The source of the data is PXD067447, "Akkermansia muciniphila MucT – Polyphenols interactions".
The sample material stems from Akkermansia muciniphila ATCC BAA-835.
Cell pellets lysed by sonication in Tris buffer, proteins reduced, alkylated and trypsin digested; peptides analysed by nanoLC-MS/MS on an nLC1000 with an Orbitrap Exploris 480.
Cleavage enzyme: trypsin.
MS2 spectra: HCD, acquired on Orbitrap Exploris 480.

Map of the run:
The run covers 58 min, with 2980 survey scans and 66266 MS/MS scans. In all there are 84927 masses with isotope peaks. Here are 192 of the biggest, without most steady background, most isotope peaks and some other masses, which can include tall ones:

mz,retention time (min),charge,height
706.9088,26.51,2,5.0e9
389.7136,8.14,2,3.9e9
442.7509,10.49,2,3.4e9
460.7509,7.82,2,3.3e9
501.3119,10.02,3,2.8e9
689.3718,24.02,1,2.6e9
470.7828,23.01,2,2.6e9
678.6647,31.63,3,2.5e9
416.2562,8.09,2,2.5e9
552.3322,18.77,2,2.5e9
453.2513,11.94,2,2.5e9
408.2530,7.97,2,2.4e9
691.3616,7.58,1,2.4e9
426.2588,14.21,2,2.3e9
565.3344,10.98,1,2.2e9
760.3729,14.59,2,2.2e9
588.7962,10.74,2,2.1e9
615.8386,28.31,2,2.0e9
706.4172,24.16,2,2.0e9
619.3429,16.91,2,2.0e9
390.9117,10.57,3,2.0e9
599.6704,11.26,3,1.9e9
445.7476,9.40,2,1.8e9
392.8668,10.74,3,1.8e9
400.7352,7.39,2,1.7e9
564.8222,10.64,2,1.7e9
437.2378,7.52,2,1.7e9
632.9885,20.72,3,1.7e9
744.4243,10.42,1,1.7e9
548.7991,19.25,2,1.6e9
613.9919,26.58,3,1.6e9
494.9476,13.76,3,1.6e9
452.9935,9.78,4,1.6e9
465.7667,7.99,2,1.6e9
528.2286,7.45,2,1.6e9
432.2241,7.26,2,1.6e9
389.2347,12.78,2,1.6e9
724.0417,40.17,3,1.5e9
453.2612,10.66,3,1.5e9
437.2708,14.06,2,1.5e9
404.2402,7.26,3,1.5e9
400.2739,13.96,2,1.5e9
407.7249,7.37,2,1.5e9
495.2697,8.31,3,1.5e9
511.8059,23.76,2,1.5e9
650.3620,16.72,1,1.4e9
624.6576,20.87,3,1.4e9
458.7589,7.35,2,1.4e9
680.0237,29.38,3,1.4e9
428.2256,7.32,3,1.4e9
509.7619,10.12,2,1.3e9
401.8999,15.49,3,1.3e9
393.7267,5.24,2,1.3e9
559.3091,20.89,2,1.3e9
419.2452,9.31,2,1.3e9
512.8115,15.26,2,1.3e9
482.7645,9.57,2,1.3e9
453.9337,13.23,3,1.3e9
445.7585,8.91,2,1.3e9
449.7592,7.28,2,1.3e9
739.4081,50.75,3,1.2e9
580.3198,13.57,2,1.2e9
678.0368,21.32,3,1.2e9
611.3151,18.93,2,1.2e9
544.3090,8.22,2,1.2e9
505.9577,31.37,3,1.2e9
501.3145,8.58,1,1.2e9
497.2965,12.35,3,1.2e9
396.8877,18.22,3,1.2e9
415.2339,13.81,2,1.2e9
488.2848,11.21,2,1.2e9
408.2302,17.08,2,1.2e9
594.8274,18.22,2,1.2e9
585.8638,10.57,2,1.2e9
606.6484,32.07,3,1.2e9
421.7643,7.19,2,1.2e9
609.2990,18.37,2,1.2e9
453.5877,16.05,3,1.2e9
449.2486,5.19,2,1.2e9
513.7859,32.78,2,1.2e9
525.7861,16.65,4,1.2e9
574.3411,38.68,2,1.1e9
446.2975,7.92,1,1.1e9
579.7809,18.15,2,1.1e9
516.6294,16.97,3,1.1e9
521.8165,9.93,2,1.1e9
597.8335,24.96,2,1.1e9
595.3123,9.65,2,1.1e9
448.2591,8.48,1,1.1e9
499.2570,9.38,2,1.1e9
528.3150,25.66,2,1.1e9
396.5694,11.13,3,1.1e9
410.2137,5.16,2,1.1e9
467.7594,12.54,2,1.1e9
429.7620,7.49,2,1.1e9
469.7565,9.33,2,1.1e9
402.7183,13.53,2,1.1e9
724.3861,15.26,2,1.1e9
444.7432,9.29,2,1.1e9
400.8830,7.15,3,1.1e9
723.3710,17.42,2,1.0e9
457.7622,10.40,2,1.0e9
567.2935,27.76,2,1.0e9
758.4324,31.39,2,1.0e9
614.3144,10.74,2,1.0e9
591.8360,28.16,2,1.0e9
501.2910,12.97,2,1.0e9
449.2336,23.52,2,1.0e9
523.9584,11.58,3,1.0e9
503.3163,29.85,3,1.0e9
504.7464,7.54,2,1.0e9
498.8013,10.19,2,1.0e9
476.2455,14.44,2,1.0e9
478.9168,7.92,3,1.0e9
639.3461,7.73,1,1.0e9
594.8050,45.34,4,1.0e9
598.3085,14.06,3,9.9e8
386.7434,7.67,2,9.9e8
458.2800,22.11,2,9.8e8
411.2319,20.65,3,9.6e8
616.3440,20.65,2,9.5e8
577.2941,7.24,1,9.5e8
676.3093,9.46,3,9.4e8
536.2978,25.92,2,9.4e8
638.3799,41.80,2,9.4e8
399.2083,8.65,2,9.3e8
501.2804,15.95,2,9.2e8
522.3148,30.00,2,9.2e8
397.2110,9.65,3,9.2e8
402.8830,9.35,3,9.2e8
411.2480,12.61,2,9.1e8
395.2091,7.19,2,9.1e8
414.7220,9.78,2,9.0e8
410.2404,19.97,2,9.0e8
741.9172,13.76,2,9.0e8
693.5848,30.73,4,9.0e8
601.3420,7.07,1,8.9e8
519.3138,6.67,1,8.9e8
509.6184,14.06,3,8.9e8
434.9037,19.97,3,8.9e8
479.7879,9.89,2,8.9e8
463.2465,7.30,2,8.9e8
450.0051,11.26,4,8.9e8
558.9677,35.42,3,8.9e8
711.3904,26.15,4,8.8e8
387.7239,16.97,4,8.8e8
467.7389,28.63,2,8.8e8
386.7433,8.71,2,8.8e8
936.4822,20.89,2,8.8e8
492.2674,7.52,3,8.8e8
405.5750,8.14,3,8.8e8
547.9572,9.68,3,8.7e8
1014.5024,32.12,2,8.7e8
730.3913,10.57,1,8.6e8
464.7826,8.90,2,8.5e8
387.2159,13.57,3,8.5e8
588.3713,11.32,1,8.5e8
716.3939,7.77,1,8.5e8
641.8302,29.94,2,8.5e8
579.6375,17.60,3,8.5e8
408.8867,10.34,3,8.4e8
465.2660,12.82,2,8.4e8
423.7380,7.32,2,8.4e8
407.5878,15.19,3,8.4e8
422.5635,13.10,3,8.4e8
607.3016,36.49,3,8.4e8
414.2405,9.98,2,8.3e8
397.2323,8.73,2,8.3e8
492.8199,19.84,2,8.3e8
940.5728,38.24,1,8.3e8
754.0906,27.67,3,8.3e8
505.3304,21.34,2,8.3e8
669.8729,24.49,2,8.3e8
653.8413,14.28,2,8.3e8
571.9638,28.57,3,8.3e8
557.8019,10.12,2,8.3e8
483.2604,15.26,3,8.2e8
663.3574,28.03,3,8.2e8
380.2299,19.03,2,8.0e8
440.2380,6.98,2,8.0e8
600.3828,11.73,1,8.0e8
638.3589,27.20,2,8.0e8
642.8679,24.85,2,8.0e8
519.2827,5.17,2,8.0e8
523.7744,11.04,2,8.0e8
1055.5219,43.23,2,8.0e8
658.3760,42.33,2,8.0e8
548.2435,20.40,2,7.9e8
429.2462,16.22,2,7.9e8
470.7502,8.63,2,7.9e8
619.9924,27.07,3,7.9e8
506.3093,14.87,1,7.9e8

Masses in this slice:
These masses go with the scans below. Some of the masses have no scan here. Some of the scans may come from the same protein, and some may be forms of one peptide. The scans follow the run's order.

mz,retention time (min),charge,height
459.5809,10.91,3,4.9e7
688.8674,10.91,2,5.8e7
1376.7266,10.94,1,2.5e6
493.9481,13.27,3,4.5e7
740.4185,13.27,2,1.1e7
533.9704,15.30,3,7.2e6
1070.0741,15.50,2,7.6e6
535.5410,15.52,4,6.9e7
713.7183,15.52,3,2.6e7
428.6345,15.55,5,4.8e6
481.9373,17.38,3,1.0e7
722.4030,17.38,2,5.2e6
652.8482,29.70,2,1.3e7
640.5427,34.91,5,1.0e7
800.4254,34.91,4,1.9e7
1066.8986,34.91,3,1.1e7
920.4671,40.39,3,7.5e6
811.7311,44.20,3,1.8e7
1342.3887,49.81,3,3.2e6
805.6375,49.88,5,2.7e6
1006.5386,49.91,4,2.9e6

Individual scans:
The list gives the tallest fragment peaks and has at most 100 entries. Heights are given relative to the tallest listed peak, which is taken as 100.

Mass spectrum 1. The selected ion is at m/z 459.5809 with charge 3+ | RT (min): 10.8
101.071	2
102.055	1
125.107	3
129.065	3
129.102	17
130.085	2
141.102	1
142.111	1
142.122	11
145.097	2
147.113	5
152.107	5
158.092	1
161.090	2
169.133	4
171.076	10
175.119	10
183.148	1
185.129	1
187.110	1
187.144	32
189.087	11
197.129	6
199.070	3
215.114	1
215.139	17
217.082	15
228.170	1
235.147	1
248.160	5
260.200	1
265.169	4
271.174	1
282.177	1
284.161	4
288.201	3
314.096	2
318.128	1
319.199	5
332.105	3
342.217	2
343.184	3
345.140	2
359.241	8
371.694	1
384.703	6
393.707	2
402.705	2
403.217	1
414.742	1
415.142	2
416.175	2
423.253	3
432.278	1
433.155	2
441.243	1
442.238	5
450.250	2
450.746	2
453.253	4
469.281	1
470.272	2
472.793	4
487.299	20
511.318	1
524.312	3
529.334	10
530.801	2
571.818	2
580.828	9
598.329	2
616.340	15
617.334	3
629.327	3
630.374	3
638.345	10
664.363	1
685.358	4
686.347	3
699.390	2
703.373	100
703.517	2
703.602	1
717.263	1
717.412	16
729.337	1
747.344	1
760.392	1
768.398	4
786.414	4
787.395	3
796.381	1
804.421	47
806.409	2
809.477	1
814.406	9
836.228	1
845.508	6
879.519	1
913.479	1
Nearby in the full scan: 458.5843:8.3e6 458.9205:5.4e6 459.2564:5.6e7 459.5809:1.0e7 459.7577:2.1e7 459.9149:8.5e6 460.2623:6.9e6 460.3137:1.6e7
Proposed sequence: TDTDVKSTPLATK (99%)
Source protein: Aminomethyltransferase (gcvT, B2UNH2)
Fragment ions: 129.102 y1-H2O, 130.085 y1-NH3, 147.113 y1, 189.087 a2, 199.070 b2-H2O, 217.082 b2, 248.160 y2, 265.169 y5²⁺, 314.096 int(DTD-H2O), 318.128 b3, 319.199 y3, 332.105 int(DTD), 414.742 y8-NH3²⁺, 415.142 b4-H2O, 423.253 y8²⁺, 432.278 y4, 433.155 b4, 472.793 y9²⁺, 511.318 y5-H2O, 529.334 y5, 571.818 y11-H2O²⁺, 580.828 y11²⁺, 629.327 y12-H2O²⁺, 630.374 y6, 638.345 y12²⁺, 699.390 y7-H2O, 717.412 y7, 729.337 b7-H2O, 747.344 b7, 845.508 y8
Further peaks fit a co-eluting peptide: LTSEQAIR (2+), giving 175.119 y1, 215.139 b2, 288.201 y2, 359.241 y3, 487.299 y4, 616.340 y5, 703.373 y6, 804.421 y7

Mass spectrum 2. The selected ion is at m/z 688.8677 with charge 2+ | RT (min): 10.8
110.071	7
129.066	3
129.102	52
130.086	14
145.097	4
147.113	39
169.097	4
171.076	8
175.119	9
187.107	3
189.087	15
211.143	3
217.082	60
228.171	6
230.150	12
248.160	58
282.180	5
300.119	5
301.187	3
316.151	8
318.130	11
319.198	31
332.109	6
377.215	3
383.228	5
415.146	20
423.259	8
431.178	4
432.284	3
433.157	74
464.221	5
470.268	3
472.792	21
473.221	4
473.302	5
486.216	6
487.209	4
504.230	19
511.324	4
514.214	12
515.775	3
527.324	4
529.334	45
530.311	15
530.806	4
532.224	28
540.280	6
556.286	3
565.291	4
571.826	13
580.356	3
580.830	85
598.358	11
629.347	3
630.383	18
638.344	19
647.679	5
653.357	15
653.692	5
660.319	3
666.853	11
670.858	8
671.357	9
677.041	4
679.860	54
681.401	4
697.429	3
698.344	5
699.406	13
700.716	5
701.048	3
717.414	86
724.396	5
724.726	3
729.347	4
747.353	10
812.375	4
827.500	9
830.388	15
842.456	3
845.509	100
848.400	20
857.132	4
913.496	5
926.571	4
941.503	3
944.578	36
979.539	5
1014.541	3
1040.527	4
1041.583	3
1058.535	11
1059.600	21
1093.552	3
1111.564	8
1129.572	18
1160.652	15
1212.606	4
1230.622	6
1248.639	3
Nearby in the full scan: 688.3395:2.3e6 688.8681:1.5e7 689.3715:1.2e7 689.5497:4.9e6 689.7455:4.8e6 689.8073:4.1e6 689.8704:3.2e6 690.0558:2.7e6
The same neutral mass as scan 1, in a different charge state and at about the same time. Shared peaks include scan 1's y5, y6, y7, y8, y8²⁺, y9²⁺, y11²⁺ and y12²⁺.
Proposed sequence: TDTDVKSTPLATK (99%)
Source protein: Aminomethyltransferase (gcvT, B2UNH2)
Fragment ions: 129.102 y1-H2O, 130.086 y1-NH3, 147.113 y1, 189.087 a2, 211.143 int(PL), 217.082 b2, 228.171 int(VK), 230.150 y2-H2O, 248.160 y2, 282.180 int(PLA), 300.119 b3-H2O, 301.187 y3-H2O, 316.151 int(TDV), 318.130 b3, 319.198 y3, 332.109 int(DTD), 383.228 int(TPLA), 415.146 b4-H2O, 423.259 y8²⁺, 431.178 int(DTDV), 432.284 y4, 433.157 b4, 464.221 b9-H2O²⁺, 472.792 y9²⁺, 504.230 a5, 511.324 y5-H2O, 514.214 b5-H2O, 529.334 y5, 530.311 y10²⁺, 532.224 b5, 556.286 b11-H2O²⁺, 565.291 b11²⁺, 571.826 y11-H2O²⁺, 580.830 y11²⁺, 630.383 y6, 638.344 y12²⁺, 660.319 b6, 679.860 precursor-H2O²⁺, 699.406 y7-H2O, 717.414 y7, 729.347 b7-H2O, 747.353 b7, 827.500 y8-H2O, 830.388 b8-H2O, 845.509 y8, 848.400 b8, 926.571 y9-H2O, 944.578 y9, 1040.527 b10-H2O, 1058.535 b10, 1059.600 y10, 1111.564 b11-H2O, 1129.572 b11, 1160.652 y11, 1212.606 b12-H2O, 1230.622 b12

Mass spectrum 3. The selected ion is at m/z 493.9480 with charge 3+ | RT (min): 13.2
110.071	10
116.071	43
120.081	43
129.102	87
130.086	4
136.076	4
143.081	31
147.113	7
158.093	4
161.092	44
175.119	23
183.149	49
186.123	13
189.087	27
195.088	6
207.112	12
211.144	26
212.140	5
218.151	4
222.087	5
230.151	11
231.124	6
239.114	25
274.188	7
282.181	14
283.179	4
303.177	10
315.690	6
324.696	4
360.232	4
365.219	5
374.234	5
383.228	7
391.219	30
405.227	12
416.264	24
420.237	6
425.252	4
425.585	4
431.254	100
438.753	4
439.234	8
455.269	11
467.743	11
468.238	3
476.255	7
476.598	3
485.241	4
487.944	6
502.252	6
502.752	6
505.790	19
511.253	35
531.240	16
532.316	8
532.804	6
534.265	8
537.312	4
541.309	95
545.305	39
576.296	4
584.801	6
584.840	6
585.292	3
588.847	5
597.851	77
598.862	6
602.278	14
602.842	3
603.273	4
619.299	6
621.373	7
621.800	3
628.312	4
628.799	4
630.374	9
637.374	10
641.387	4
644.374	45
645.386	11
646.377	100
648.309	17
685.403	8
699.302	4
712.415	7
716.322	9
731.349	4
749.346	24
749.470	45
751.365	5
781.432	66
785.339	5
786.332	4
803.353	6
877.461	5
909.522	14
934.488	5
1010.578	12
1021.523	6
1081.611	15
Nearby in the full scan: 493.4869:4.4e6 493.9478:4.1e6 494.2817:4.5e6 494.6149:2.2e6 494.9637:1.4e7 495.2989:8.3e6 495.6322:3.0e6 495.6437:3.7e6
Proposed sequence: STPLATKHVELGAR (99%)
Source protein: Aminomethyltransferase (gcvT, B2UNH2)
Fragment ions: 110.071 Imm-H, 158.093 y1-NH3, 161.092 a2, 175.119 y1, 183.149 int(PL-CO), 189.087 b2, 211.144 int(PL), 282.181 int(PLA), 303.177 y3, 383.228 int(TPLA), 391.219 y7²⁺, 416.264 y4, 431.254 y12³⁺, 455.269 y8²⁺, 487.944 precursor-H2O³⁺, 505.790 y9²⁺, 541.309 y10²⁺, 545.305 y5, 588.847 y11-H2O²⁺, 597.851 y11²⁺, 637.374 y12-H2O²⁺, 644.374 y6, 646.377 y12²⁺, 781.432 y7, 909.522 y8, 1010.578 y9, 1081.611 y10
Further peaks fit a co-eluting peptide: KTEGDANSFSGKTNEMVR (4+), giving 230.151 b2, 274.188 y2, 405.227 y3, 531.240 b5, 602.278 b6, 648.309 y5, 716.322 b7, 803.353 b8, 877.461 y7

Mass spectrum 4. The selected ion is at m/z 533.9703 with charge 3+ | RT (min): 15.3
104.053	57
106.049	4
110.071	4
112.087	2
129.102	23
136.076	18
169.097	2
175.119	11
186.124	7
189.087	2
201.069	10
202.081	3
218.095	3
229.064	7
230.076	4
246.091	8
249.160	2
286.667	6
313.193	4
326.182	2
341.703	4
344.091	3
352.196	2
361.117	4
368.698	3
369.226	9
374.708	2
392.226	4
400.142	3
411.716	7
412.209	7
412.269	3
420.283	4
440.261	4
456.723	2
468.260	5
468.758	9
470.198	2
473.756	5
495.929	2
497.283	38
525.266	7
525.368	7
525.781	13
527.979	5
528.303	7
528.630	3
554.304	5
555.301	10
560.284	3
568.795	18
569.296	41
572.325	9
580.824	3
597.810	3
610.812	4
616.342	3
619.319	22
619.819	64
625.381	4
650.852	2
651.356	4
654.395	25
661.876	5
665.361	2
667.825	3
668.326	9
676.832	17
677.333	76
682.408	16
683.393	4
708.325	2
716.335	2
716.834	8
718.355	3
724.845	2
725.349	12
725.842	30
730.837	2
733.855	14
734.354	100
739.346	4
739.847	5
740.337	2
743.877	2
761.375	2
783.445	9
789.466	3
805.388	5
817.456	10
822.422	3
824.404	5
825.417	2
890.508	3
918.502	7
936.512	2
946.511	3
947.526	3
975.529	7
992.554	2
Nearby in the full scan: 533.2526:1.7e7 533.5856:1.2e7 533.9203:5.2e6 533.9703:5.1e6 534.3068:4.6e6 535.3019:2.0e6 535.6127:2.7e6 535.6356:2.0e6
Proposed sequence: RLAAIEYTGKGAPPR (99%)
Source protein: Aminomethyltransferase (gcvT, B2UNH2)
Fragment ions: 112.087 Imm-R-NH3, 136.076 Imm-Y, 175.119 y1, 313.193 y6²⁺, 341.703 y7²⁺, 352.196 y3-NH3, 369.226 y3, 392.226 y8²⁺, 412.269 b4, 440.261 y4, 473.756 y9²⁺, 497.283 y5, 580.824 b11²⁺, 616.342 b12²⁺, 625.381 y6, 654.395 b6, 783.445 y8, 789.466 a7, 817.456 b7, 890.508 a8, 918.502 b8, 946.511 y9, 947.526 a9, 975.529 b9

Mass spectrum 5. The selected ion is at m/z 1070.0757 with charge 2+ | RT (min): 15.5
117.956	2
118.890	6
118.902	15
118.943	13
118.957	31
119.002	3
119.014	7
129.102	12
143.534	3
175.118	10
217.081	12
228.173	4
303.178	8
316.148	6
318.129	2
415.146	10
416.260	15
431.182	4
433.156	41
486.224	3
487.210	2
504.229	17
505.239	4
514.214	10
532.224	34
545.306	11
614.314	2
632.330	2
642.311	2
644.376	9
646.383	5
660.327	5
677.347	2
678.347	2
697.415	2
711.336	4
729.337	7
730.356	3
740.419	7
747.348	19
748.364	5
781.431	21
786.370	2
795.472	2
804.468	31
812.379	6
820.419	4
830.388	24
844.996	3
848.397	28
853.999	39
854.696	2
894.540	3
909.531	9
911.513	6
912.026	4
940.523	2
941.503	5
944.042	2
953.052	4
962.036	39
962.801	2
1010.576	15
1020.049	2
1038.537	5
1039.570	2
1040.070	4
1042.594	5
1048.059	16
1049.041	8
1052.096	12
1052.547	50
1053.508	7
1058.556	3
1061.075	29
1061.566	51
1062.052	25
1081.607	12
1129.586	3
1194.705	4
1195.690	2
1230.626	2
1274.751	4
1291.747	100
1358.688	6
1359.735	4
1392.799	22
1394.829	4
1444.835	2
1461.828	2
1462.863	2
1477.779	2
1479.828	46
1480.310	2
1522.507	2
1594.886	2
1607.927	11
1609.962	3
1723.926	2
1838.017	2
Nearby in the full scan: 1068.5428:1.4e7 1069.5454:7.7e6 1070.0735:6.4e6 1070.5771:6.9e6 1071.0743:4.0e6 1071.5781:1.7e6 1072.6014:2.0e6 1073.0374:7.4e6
Compared with scan 3, the neutral mass is about 659.31 Da heavier. The peaks in common include that scan's y4, y5, y6, y7, y8, y9, y10 and y12²⁺. Moved by the same mass: that scan's b2 to 848.397 (b8 here).
Proposed sequence: TDTDVKSTPLATKHVELGAR (99%)
Source protein: Aminomethyltransferase (gcvT, B2UNH2)
Fragment ions: 175.118 y1, 217.081 b2, 228.173 int(VK), 303.178 y3, 316.148 int(TDV), 318.129 b3, 415.146 b4-H2O, 416.260 y4, 433.156 b4, 504.229 a5, 514.214 b5-H2O, 532.224 b5, 545.306 y5, 642.311 b6-H2O, 644.376 y6, 646.383 y12²⁺, 660.327 b6, 729.337 b7-H2O, 740.419 y14²⁺, 747.348 b7, 781.431 y7, 795.472 y15-H2O²⁺, 804.468 y15²⁺, 830.388 b8-H2O, 844.996 y16-H2O²⁺, 848.397 b8, 853.999 y16²⁺, 909.531 y8, 911.513 y17²⁺, 962.036 y18²⁺, 1010.576 y9, 1061.075 precursor-H2O²⁺, 1061.566 precursor-NH3²⁺, 1081.607 y10, 1129.586 b11, 1194.705 y11, 1230.626 b12, 1291.747 y12, 1392.799 y13, 1461.828 y14-H2O, 1477.779 b14-H2O, 1479.828 y14, 1607.927 y15

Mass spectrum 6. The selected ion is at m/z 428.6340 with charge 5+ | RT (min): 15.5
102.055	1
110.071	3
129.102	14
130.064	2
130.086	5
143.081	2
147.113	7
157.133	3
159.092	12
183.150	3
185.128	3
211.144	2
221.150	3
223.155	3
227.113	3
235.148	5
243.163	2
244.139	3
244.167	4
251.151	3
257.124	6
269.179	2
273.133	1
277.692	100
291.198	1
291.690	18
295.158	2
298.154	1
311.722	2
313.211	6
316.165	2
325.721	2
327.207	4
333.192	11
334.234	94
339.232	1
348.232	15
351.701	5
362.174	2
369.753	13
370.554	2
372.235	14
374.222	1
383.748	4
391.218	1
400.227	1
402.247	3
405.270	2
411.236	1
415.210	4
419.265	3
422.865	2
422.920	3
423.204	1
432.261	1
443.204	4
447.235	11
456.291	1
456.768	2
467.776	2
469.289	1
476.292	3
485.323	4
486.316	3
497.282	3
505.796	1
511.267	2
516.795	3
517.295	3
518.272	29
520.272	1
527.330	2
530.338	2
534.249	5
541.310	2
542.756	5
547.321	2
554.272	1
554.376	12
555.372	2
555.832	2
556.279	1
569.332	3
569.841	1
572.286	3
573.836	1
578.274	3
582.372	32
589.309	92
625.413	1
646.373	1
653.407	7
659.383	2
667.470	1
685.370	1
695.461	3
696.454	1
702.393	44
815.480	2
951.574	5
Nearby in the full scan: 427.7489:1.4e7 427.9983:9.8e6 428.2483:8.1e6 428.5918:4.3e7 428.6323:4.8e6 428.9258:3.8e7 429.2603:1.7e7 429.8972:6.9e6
Relative to scan 3, the neutral mass is about 659.31 Da heavier. Recurring here: scan 3's y7²⁺, y9²⁺, y10²⁺ and y12²⁺.
Proposed sequence: TDTDVKSTPLATKHVELGAR (60%)
Source protein: Aminomethyltransferase (gcvT, B2UNH2), if the peptide is right
Fragment ions: 102.055 Imm-E, 110.071 Imm-H, 391.218 y7²⁺, 497.282 y9-NH3²⁺, 505.796 y9²⁺, 541.310 y10²⁺, 556.279 b11-H2O²⁺, 646.373 y12²⁺
Further peaks fit a co-eluting peptide: SRKPIIAANWK (3+), giving 147.113 y1, 244.139 b2, 333.192 y2, 372.235 b3, 447.235 y3, 469.289 b4, 518.272 y4, 582.372 b5, 589.309 y5, 695.461 b6, 702.393 y6, 815.480 y7, 951.574 b9

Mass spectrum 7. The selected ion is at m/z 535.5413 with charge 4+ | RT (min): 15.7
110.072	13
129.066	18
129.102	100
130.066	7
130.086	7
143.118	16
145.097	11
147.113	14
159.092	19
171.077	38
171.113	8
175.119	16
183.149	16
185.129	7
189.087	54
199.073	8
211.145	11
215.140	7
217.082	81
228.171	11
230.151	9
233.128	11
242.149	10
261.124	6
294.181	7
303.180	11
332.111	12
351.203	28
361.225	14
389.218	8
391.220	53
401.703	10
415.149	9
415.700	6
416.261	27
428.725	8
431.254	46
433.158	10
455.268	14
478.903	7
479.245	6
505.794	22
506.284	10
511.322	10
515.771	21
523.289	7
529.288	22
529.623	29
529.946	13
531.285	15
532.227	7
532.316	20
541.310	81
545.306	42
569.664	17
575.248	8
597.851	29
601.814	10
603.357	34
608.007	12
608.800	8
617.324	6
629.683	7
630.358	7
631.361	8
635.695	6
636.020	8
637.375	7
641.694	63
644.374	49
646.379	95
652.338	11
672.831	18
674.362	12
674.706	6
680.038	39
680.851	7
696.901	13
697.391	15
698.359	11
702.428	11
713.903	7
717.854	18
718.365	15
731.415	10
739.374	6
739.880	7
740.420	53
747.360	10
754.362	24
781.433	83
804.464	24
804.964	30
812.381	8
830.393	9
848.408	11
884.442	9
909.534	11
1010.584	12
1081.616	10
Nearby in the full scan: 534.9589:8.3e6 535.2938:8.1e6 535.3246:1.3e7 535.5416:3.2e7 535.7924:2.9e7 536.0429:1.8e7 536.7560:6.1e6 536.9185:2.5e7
Same neutral mass as scan 5, at another charge and at about the same time. The peaks in common include that scan's y6, y7, y8, y9, y10, y12²⁺, y14²⁺ and y15²⁺.
Proposed sequence: TDTDVKSTPLATKHVELGAR (99%)
Source protein: Aminomethyltransferase (gcvT, B2UNH2)
Fragment ions: 110.072 Imm-H, 129.066 int(GA), 143.118 int(LG-CO), 171.113 int(LG), 175.119 y1, 183.149 int(PL-CO), 185.129 int(LA), 189.087 a2, 199.073 b2-H2O, 211.145 int(PL), 217.082 b2, 228.171 int(VK), 230.151 int(TK), 242.149 int(LGA), 303.180 y3, 332.111 int(DTD), 391.220 y7²⁺, 415.149 b4-H2O, 415.700 b8-H2O²⁺, 416.261 y4, 431.254 y12³⁺, 433.158 b4, 455.268 y8²⁺, 505.794 y9²⁺, 511.322 int(PLATK), 531.285 precursor-NH3⁴⁺, 532.227 b5, 541.310 y10²⁺, 545.306 y5, 569.664 y16³⁺, 597.851 y11²⁺, 608.007 y17³⁺, 637.375 y12-H2O²⁺, 641.694 y18³⁺, 644.374 y6, 646.379 y12²⁺, 680.038 y19³⁺, 696.901 y13²⁺, 731.415 y14-H2O²⁺, 739.880 b14-NH3²⁺, 740.420 y14²⁺, 747.360 b7, 781.433 y7, 804.464 y15²⁺, 804.964 y15²⁺+i, 830.393 b8-H2O, 848.408 b8, 909.534 y8, 1010.584 y9, 1081.616 y10

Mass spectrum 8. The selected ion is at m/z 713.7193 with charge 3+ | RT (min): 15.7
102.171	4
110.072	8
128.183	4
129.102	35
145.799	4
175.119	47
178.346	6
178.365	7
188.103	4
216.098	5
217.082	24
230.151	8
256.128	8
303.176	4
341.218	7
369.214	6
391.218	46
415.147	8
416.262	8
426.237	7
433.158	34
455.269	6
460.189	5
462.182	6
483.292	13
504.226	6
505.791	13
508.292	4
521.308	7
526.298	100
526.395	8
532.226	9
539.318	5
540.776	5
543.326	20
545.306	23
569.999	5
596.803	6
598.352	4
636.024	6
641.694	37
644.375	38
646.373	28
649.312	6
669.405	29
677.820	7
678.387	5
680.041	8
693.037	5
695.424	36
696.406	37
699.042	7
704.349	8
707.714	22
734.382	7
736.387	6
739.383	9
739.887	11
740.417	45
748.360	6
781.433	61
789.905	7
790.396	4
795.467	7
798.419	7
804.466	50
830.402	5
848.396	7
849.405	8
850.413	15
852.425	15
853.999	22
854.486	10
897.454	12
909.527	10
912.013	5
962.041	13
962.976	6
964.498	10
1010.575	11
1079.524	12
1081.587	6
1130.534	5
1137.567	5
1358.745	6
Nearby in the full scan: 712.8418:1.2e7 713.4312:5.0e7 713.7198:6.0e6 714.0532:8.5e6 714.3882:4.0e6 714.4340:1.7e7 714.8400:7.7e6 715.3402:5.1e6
Same neutral mass as scan 7, at another charge and at about the same time. The peaks in common include scan 7's y8²⁺, y9, y9²⁺, y12²⁺, y14²⁺, y15²⁺, y18³⁺ and y19³⁺.
Proposed sequence: TDTDVKSTPLATKHVELGAR (99%)
Source protein: Aminomethyltransferase (gcvT, B2UNH2)
Fragment ions: 110.072 Imm-H, 175.119 y1, 217.082 b2, 230.151 int(TK), 303.176 y3, 391.218 y7²⁺, 415.147 b4-H2O, 416.262 y4, 433.158 b4, 455.269 y8²⁺, 505.791 y9²⁺, 532.226 b5, 545.306 y5, 641.694 y18³⁺, 644.375 y6, 646.373 y12²⁺, 680.041 y19³⁺, 707.714 precursor-H2O³⁺, 739.383 b14-H2O²⁺, 739.887 b14-NH3²⁺, 740.417 y14²⁺, 781.433 y7, 795.467 y15-H2O²⁺, 804.466 y15²⁺, 848.396 b8, 853.999 y16²⁺, 909.527 y8, 962.041 y18²⁺, 1010.575 y9

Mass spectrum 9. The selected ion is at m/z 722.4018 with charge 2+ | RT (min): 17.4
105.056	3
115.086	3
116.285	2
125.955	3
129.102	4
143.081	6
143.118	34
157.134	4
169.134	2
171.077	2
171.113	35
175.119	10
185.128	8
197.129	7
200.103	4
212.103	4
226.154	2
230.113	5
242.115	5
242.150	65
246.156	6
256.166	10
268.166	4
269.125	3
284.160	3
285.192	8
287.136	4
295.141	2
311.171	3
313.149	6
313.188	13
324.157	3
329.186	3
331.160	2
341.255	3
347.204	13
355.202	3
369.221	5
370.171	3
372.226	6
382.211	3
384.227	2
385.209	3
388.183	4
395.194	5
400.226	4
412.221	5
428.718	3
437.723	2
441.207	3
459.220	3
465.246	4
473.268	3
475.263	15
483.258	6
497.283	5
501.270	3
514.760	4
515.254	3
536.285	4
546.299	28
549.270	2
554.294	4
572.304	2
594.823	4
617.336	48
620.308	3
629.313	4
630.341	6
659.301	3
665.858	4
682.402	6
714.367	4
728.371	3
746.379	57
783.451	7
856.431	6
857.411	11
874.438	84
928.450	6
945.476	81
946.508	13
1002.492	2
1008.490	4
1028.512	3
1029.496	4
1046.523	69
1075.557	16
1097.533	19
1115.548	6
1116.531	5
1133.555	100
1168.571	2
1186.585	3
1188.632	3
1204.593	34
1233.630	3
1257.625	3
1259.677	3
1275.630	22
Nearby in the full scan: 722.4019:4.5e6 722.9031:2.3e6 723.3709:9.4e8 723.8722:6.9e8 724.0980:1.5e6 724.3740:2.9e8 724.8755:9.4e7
Against scan 4, the neutral mass is about 156.10 Da lighter. The peaks in common include scan 4's y1, y3, y5, y8 and y9. Shifted by that mass: that scan's b4 to 256.166 (b3 here).
Proposed sequence: LAAIEYTGKGAPPR (90%)
Source protein: Aminomethyltransferase (gcvT, B2UNH2)
Fragment ions: 157.134 a2, 175.119 y1, 185.128 b2, 256.166 b3, 369.221 y3, 465.246 y9-NH3²⁺, 497.283 y5, 594.823 y11²⁺, 630.341 y12²⁺, 665.858 y13²⁺, 682.402 y7, 783.451 y8, 946.508 y9, 1075.557 y10, 1188.632 y11, 1259.677 y12
Further peaks fit a co-eluting peptide: GIAASTAQEAAQTAR (2+), giving 171.113 b2, 242.150 b3, 246.156 y2, 313.188 b4, 347.204 y3, 475.263 y4, 501.270 b6, 546.299 y5, 572.304 b7, 617.336 y6, 746.379 y7, 874.438 y8, 945.476 y9, 1046.523 y10, 1133.555 y11, 1204.593 y12, 1275.630 y13

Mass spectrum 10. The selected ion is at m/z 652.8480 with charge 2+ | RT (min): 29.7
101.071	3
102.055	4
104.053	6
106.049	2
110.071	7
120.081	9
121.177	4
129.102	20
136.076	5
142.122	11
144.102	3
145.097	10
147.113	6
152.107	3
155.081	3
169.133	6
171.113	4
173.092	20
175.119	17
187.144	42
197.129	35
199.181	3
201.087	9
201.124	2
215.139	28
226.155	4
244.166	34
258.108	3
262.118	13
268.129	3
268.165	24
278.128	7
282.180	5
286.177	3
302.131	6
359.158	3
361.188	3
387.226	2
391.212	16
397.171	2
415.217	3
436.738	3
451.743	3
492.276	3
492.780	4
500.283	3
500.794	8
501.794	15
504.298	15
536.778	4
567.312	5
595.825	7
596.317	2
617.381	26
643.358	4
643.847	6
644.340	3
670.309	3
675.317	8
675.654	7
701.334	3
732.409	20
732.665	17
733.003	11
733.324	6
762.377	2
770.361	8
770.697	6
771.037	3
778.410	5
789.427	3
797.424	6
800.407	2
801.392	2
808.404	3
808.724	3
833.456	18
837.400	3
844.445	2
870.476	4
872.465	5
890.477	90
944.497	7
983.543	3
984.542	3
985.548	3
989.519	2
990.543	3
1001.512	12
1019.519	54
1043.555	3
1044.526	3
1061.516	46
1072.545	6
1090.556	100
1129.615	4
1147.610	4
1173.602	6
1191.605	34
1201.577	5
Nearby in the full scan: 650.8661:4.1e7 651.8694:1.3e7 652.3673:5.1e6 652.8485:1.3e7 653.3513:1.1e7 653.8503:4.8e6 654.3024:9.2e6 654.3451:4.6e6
Proposed sequence: ITAEGTDLIICR (99%)
Source protein: Aminomethyltransferase (gcvT, B2UNH2)
Fragment ions: 102.055 Imm-E, 145.097 int(TA-CO), 155.081 int(TA-H2O), 173.092 int(TA), 175.119 y1, 187.144 a2, 197.129 b2-H2O, 201.087 int(AE), 215.139 b2, 258.108 int(AEG), 268.165 b3-H2O, 278.128 y2, 286.177 b3, 359.158 int(TAEG), 387.226 a4, 391.212 y3, 415.217 b4, 436.738 y8-H2O²⁺, 504.298 y4, 536.778 y10-H2O²⁺, 617.381 y5, 643.847 precursor-H2O²⁺, 644.340 precursor-NH3²⁺, 670.309 b7-H2O, 732.409 y6, 801.392 b8, 833.456 y7, 872.465 y8-H2O, 890.477 y8, 1001.512 y9-H2O, 1019.519 y9, 1072.545 y10-H2O, 1090.556 y10, 1173.602 y11-H2O, 1191.605 y11

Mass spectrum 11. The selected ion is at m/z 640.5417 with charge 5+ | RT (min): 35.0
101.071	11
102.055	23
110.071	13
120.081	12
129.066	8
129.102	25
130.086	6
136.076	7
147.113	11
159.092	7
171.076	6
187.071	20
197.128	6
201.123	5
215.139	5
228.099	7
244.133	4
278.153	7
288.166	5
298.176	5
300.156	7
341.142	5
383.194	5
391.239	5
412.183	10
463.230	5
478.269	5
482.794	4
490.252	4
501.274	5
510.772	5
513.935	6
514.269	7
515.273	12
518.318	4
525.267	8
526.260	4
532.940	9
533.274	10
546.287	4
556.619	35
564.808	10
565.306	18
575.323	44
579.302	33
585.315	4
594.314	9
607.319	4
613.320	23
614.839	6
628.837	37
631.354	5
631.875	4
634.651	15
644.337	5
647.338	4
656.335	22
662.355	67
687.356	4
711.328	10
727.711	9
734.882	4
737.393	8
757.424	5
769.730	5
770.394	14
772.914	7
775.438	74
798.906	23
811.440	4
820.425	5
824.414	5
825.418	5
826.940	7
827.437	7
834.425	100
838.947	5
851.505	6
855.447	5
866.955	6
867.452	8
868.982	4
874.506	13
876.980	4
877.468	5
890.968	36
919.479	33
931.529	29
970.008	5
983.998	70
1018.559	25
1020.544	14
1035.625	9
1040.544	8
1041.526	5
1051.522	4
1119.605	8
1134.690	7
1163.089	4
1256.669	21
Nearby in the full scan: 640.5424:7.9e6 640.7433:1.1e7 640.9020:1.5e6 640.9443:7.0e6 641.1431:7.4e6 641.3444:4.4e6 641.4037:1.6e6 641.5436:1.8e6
Proposed sequence: GAPPRAHYAVHVPGGEAIGELTSGVLSPSLMK (98%)
Source protein: Aminomethyltransferase (gcvT, B2UNH2)
Fragment ions: 101.071 a2, 102.055 Imm-E, 110.071 Imm-H, 129.066 b2, 129.102 y1-H2O, 130.086 y1-NH3, 136.076 Imm-Y, 147.113 y1, 187.071 int(GE), 197.128 int(VP), 201.123 int(LS), 215.139 int(LT), 278.153 y2, 288.166 y5²⁺, 298.176 int(LSP), 300.156 int(IGE), 391.239 y3, 412.183 int(PGGEA), 478.269 y4, 501.274 y10-NH3²⁺, 510.772 b10²⁺, 525.267 int(PGGEAI), 532.940 b16³⁺, 533.274 b16³⁺+i, 556.619 b17³⁺, 575.323 y5, 579.302 b11²⁺, 594.314 b18³⁺, 613.320 b19³⁺, 628.837 b12²⁺, 656.335 b20³⁺, 662.355 y6, 727.711 b22³⁺, 757.424 y7-H2O, 775.438 y7, 798.906 b16²⁺, 825.418 b17-H2O²⁺, 834.425 b17²⁺, 874.506 y8, 890.968 b18²⁺, 919.479 b19²⁺, 931.529 y9, 983.998 b20²⁺, 1018.559 y10, 1020.544 b10, 1040.544 b21²⁺, 1119.605 y11, 1163.089 b24²⁺, 1256.669 b12

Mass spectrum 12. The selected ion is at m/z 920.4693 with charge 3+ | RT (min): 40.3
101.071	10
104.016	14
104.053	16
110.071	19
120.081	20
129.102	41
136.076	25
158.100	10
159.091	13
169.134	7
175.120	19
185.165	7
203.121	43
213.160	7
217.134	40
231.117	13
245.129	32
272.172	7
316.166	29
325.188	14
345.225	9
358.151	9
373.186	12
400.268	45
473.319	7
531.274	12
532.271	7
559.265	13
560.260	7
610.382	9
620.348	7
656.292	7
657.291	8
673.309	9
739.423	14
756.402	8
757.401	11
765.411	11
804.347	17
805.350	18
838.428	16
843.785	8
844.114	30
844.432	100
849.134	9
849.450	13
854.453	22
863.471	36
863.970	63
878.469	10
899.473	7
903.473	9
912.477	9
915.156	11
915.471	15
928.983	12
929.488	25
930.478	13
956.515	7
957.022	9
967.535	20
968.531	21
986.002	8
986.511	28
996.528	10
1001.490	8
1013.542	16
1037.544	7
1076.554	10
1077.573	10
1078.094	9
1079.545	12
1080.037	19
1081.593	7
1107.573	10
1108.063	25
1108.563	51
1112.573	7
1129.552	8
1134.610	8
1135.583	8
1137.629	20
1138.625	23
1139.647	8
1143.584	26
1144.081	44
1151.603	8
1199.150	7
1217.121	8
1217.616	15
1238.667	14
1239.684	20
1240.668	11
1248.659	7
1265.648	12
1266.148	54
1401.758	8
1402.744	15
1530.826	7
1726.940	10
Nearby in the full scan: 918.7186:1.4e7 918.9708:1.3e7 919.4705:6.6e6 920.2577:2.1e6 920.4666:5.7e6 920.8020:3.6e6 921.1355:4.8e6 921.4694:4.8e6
Proposed sequence: MVPFAGWNMPVQYTGILDEHKAVR (99%)
Source protein: Aminomethyltransferase (gcvT, B2UNH2)
Fragment ions: 101.071 Imm-Q, 104.053 Imm-M, 110.071 Imm-H, 120.081 Imm-F, 136.076 Imm-Y, 159.091 Imm-W, 175.120 y1, 203.121 a2, 231.117 b2, 316.166 int(PFA), 325.188 int(PVQ), 345.225 y3, 358.151 int(GWN), 373.186 int(PFAG), 473.319 y4, 559.265 int(PFAGW), 610.382 y5, 673.309 int(PFAGWN), 739.423 y6, 756.402 y13-H2O²⁺, 765.411 y13²⁺, 854.453 y7, 863.471 y15²⁺, 863.970 y15²⁺+i, 928.983 y16²⁺, 929.488 y16²⁺+i, 967.535 y8, 968.531 y8+i, 986.002 y17²⁺, 1107.573 y19²⁺, 1137.629 y10, 1138.625 y10+i, 1401.758 y12

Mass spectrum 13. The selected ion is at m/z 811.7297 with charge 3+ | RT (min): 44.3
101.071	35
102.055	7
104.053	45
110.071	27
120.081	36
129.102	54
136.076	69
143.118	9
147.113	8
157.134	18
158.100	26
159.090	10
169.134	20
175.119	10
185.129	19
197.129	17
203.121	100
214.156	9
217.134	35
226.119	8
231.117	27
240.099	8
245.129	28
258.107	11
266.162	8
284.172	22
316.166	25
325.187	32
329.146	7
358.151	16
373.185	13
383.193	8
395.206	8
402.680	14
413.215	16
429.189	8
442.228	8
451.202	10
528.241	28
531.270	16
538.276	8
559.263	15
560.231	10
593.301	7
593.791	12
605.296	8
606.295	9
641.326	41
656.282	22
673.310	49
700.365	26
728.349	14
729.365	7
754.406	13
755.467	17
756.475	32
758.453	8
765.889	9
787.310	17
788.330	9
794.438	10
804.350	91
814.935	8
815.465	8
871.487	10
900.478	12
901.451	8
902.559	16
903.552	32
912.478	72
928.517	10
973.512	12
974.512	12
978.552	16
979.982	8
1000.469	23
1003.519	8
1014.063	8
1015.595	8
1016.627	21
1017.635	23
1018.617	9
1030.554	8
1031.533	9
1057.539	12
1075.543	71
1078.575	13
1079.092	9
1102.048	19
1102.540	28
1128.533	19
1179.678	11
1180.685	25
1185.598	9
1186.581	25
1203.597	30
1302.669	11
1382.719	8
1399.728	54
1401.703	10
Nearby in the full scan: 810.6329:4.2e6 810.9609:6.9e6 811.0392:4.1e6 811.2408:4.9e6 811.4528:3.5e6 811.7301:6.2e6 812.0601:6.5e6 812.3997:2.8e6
Against scan 12, the neutral mass is about 326.22 Da lighter. Recurring here: scan 12's b2. Moved by the same mass: that scan's y5 to 284.172 (y2 here), y6 to 413.215 (y3 here), y7 to 528.241 (y4 here), y8 to 641.326 (y5 here), y12 to 1075.543 (y9 here).
Proposed sequence: MVPFAGWNMPVQYTGILDEHK (99%)
Source protein: Aminomethyltransferase (gcvT, B2UNH2)
Fragment ions: 101.071 Imm-Q, 102.055 Imm-E, 104.053 Imm-M, 110.071 Imm-H, 120.081 Imm-F, 129.102 y1-H2O, 136.076 Imm-Y, 147.113 y1, 159.090 Imm-W, 169.134 int(VP-CO), 197.129 int(VP), 203.121 a2, 217.134 int(PF-CO), 231.117 b2, 245.129 int(PF), 266.162 y2-H2O, 284.172 y2, 316.166 int(PFA), 325.187 int(PVQ), 358.151 int(GWN), 373.185 int(PFAG), 395.206 y3-H2O, 413.215 y3, 429.189 int(AGWN), 528.241 y4, 538.276 y9²⁺, 593.301 y10-H2O²⁺, 593.791 y10-NH3²⁺, 641.326 y5, 673.310 int(PFAGWN), 700.365 y12²⁺, 754.406 y6, 765.889 y13²⁺, 912.478 y8, 979.982 y17²⁺, 1057.539 y9-H2O, 1075.543 y9, 1102.048 y19²⁺, 1102.540 y19²⁺+i, 1185.598 y10-H2O, 1186.581 y10-NH3, 1203.597 y10, 1302.669 y11, 1399.728 y12

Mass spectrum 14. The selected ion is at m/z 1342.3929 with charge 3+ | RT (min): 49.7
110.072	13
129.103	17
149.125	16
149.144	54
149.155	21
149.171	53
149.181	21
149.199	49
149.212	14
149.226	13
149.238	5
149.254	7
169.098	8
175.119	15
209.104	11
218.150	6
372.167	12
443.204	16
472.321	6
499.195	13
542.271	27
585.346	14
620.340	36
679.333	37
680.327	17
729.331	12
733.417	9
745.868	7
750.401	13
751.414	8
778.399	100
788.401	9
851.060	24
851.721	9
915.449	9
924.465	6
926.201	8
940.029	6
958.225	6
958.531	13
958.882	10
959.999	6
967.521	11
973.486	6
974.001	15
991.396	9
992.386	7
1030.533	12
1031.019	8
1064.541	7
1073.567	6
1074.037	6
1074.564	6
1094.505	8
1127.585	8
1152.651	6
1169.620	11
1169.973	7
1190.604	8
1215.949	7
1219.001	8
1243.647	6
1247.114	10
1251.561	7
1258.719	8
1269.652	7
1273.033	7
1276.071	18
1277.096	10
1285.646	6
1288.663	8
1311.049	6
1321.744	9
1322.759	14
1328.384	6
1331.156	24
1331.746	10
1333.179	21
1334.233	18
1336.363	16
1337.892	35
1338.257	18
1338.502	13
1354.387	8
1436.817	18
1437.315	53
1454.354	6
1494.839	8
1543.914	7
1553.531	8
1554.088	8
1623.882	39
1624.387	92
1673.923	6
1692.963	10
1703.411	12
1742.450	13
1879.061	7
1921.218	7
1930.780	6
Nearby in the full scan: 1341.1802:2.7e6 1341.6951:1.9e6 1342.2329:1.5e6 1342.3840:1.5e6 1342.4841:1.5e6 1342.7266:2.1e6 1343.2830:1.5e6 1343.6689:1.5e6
Proposed sequence: AHYAVHVPGGEAIGELTSGVLSPSLMKGIALAYLPAAYAK as its M+2 isotope (90%)
Source protein: Aminomethyltransferase (gcvT, B2UNH2)
Fragment ions: 110.072 Imm-H, 129.103 y1-H2O, 209.104 b2, 218.150 y2, 372.167 b3, 443.204 b4, 542.271 b5, 620.340 y6, 679.333 b6, 733.417 y7, 750.401 a7, 778.399 b7, 967.521 y9, 973.486 b20²⁺, 1064.541 b22-H2O²⁺, 1073.567 b22²⁺, 1152.651 y23-NH3²⁺, 1321.744 y13, 1322.759 y13+i, 1742.450 b35-NH3²⁺

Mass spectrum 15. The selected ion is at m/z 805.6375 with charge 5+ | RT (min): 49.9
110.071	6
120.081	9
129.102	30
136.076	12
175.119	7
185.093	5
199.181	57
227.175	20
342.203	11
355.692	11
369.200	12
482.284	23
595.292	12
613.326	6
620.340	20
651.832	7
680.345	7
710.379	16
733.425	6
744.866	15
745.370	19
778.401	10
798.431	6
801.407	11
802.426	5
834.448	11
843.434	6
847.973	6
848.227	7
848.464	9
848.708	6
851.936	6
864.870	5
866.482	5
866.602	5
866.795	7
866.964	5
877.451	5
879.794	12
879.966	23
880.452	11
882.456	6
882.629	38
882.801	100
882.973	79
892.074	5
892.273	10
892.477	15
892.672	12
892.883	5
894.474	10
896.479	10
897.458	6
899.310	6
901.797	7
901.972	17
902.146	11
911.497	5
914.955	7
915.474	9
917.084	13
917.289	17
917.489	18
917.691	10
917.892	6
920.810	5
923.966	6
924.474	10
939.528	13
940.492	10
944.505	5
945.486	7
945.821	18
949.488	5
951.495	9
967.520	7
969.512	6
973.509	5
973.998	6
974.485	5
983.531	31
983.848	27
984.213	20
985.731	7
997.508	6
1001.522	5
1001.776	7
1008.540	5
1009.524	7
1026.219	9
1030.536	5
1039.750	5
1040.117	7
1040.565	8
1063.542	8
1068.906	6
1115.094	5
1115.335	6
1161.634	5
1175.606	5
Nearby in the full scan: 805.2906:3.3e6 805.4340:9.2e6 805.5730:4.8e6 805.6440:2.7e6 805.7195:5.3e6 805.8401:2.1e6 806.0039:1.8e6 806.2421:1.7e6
Proposed sequence: AHYAVHVPGGEAIGELTSGVLSPSLMKGIALAYLPAAYAK as its M+1 isotope (90%)
Source protein: Aminomethyltransferase (gcvT, B2UNH2)
Fragment ions: 110.071 Imm-H, 129.102 y1-H2O, 136.076 Imm-Y, 595.292 b12²⁺, 620.340 y6, 651.832 b13²⁺, 680.345 b14²⁺, 733.425 y7, 744.866 b15²⁺, 745.370 b15²⁺+i, 778.401 b7, 801.407 b16²⁺, 851.936 b17²⁺, 896.479 y8, 914.955 b19-H2O²⁺, 923.966 b19²⁺, 924.474 b19²⁺+i, 939.528 y18²⁺, 967.520 y9

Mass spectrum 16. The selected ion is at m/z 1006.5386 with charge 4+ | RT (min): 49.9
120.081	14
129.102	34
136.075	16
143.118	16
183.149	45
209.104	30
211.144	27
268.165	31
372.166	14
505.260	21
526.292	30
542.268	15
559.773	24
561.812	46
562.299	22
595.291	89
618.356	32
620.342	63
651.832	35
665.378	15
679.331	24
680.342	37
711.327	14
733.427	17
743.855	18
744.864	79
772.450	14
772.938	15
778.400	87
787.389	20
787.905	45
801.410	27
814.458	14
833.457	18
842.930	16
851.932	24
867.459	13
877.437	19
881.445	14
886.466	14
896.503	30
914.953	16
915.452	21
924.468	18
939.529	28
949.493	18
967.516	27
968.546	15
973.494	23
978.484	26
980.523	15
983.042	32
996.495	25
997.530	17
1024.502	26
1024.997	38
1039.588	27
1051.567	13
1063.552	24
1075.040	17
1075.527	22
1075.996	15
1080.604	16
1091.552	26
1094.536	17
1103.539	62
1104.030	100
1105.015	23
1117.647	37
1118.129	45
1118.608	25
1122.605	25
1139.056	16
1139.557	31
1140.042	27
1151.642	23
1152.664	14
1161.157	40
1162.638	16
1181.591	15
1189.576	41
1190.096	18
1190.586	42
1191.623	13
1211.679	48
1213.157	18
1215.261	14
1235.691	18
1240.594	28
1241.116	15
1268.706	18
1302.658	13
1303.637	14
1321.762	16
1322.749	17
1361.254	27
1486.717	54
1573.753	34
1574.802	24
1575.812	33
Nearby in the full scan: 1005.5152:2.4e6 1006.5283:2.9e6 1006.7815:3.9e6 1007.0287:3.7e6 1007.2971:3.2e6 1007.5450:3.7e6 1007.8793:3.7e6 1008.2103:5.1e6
Proposed sequence: AHYAVHVPGGEAIGELTSGVLSPSLMKGIALAYLPAAYAK (99%)
Source protein: Aminomethyltransferase (gcvT, B2UNH2)
Fragment ions: 129.102 y1-H2O, 136.075 Imm-Y, 209.104 b2, 372.166 b3, 542.268 b5, 559.773 b11²⁺, 595.291 b12²⁺, 620.342 y6, 651.832 b13²⁺, 679.331 b6, 680.342 b14²⁺, 733.427 y7, 744.864 b15²⁺, 778.400 b7, 801.410 b16²⁺, 842.930 b17-H2O²⁺, 851.932 b17²⁺, 896.503 y8, 914.953 b19-H2O²⁺, 915.452 b19-H2O²⁺+i, 939.529 y18²⁺, 967.516 y9, 973.494 b20²⁺, 983.042 y19²⁺, 1039.588 y20²⁺, 1080.604 y10, 1117.647 y22²⁺, 1151.642 y11, 1161.157 y23²⁺, 1189.576 b12, 1190.586 b12+i, 1211.679 y24²⁺, 1302.658 b13, 1321.762 y13, 1361.254 y27²⁺
Further peaks fit a co-eluting peptide: AVKGDDPALIAALLVSPYYTESAITQSAR (3+), giving 562.299 y5, 867.459 b9, 1486.717 y13, 1573.753 y14

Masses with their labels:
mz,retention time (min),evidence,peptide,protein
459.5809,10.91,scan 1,TDTDVKSTPLATK,gcvT
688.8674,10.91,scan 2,TDTDVKSTPLATK,gcvT
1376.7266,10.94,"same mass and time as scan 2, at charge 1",TDTDVKSTPLATK,gcvT
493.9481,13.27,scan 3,STPLATKHVELGAR,gcvT
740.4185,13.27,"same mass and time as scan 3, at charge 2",STPLATKHVELGAR,gcvT
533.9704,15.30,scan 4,RLAAIEYTGKGAPPR,gcvT
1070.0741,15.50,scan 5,TDTDVKSTPLATKHVELGAR,gcvT
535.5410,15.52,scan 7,TDTDVKSTPLATKHVELGAR,gcvT
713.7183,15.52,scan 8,TDTDVKSTPLATKHVELGAR,gcvT
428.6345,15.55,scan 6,TDTDVKSTPLATKHVELGAR (uncertain),"gcvT, if the peptide is right"
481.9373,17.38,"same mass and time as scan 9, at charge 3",LAAIEYTGKGAPPR,gcvT
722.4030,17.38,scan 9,LAAIEYTGKGAPPR,gcvT
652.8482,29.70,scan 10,ITAEGTDLIICR,gcvT
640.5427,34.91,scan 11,GAPPRAHYAVHVPGGEAIGELTSGVLSPSLMK,gcvT
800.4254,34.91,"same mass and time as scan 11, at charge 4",GAPPRAHYAVHVPGGEAIGELTSGVLSPSLMK,gcvT
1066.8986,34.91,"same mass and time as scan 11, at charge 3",GAPPRAHYAVHVPGGEAIGELTSGVLSPSLMK,gcvT
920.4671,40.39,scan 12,MVPFAGWNMPVQYTGILDEHKAVR,gcvT
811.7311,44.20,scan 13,MVPFAGWNMPVQYTGILDEHK,gcvT
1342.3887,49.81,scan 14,AHYAVHVPGGEAIGELTSGVLSPSLMKGIALAYLPAAYAK as its M+2 isotope,gcvT
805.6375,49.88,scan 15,AHYAVHVPGGEAIGELTSGVLSPSLMKGIALAYLPAAYAK as its M+1 isotope,gcvT
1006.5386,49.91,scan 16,AHYAVHVPGGEAIGELTSGVLSPSLMKGIALAYLPAAYAK,gcvT

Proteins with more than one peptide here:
- Scans 1, 2, 3, 4, 5, 7, 8, 9, 10, 11, 12, 13, 14, 15 and 16: 10 peptides of Aminomethyltransferase (gcvT, B2UNH2). These scans cover residues 2-45, 177-188 and 280-334 of its 361 residues. Scan 6 may belong here too.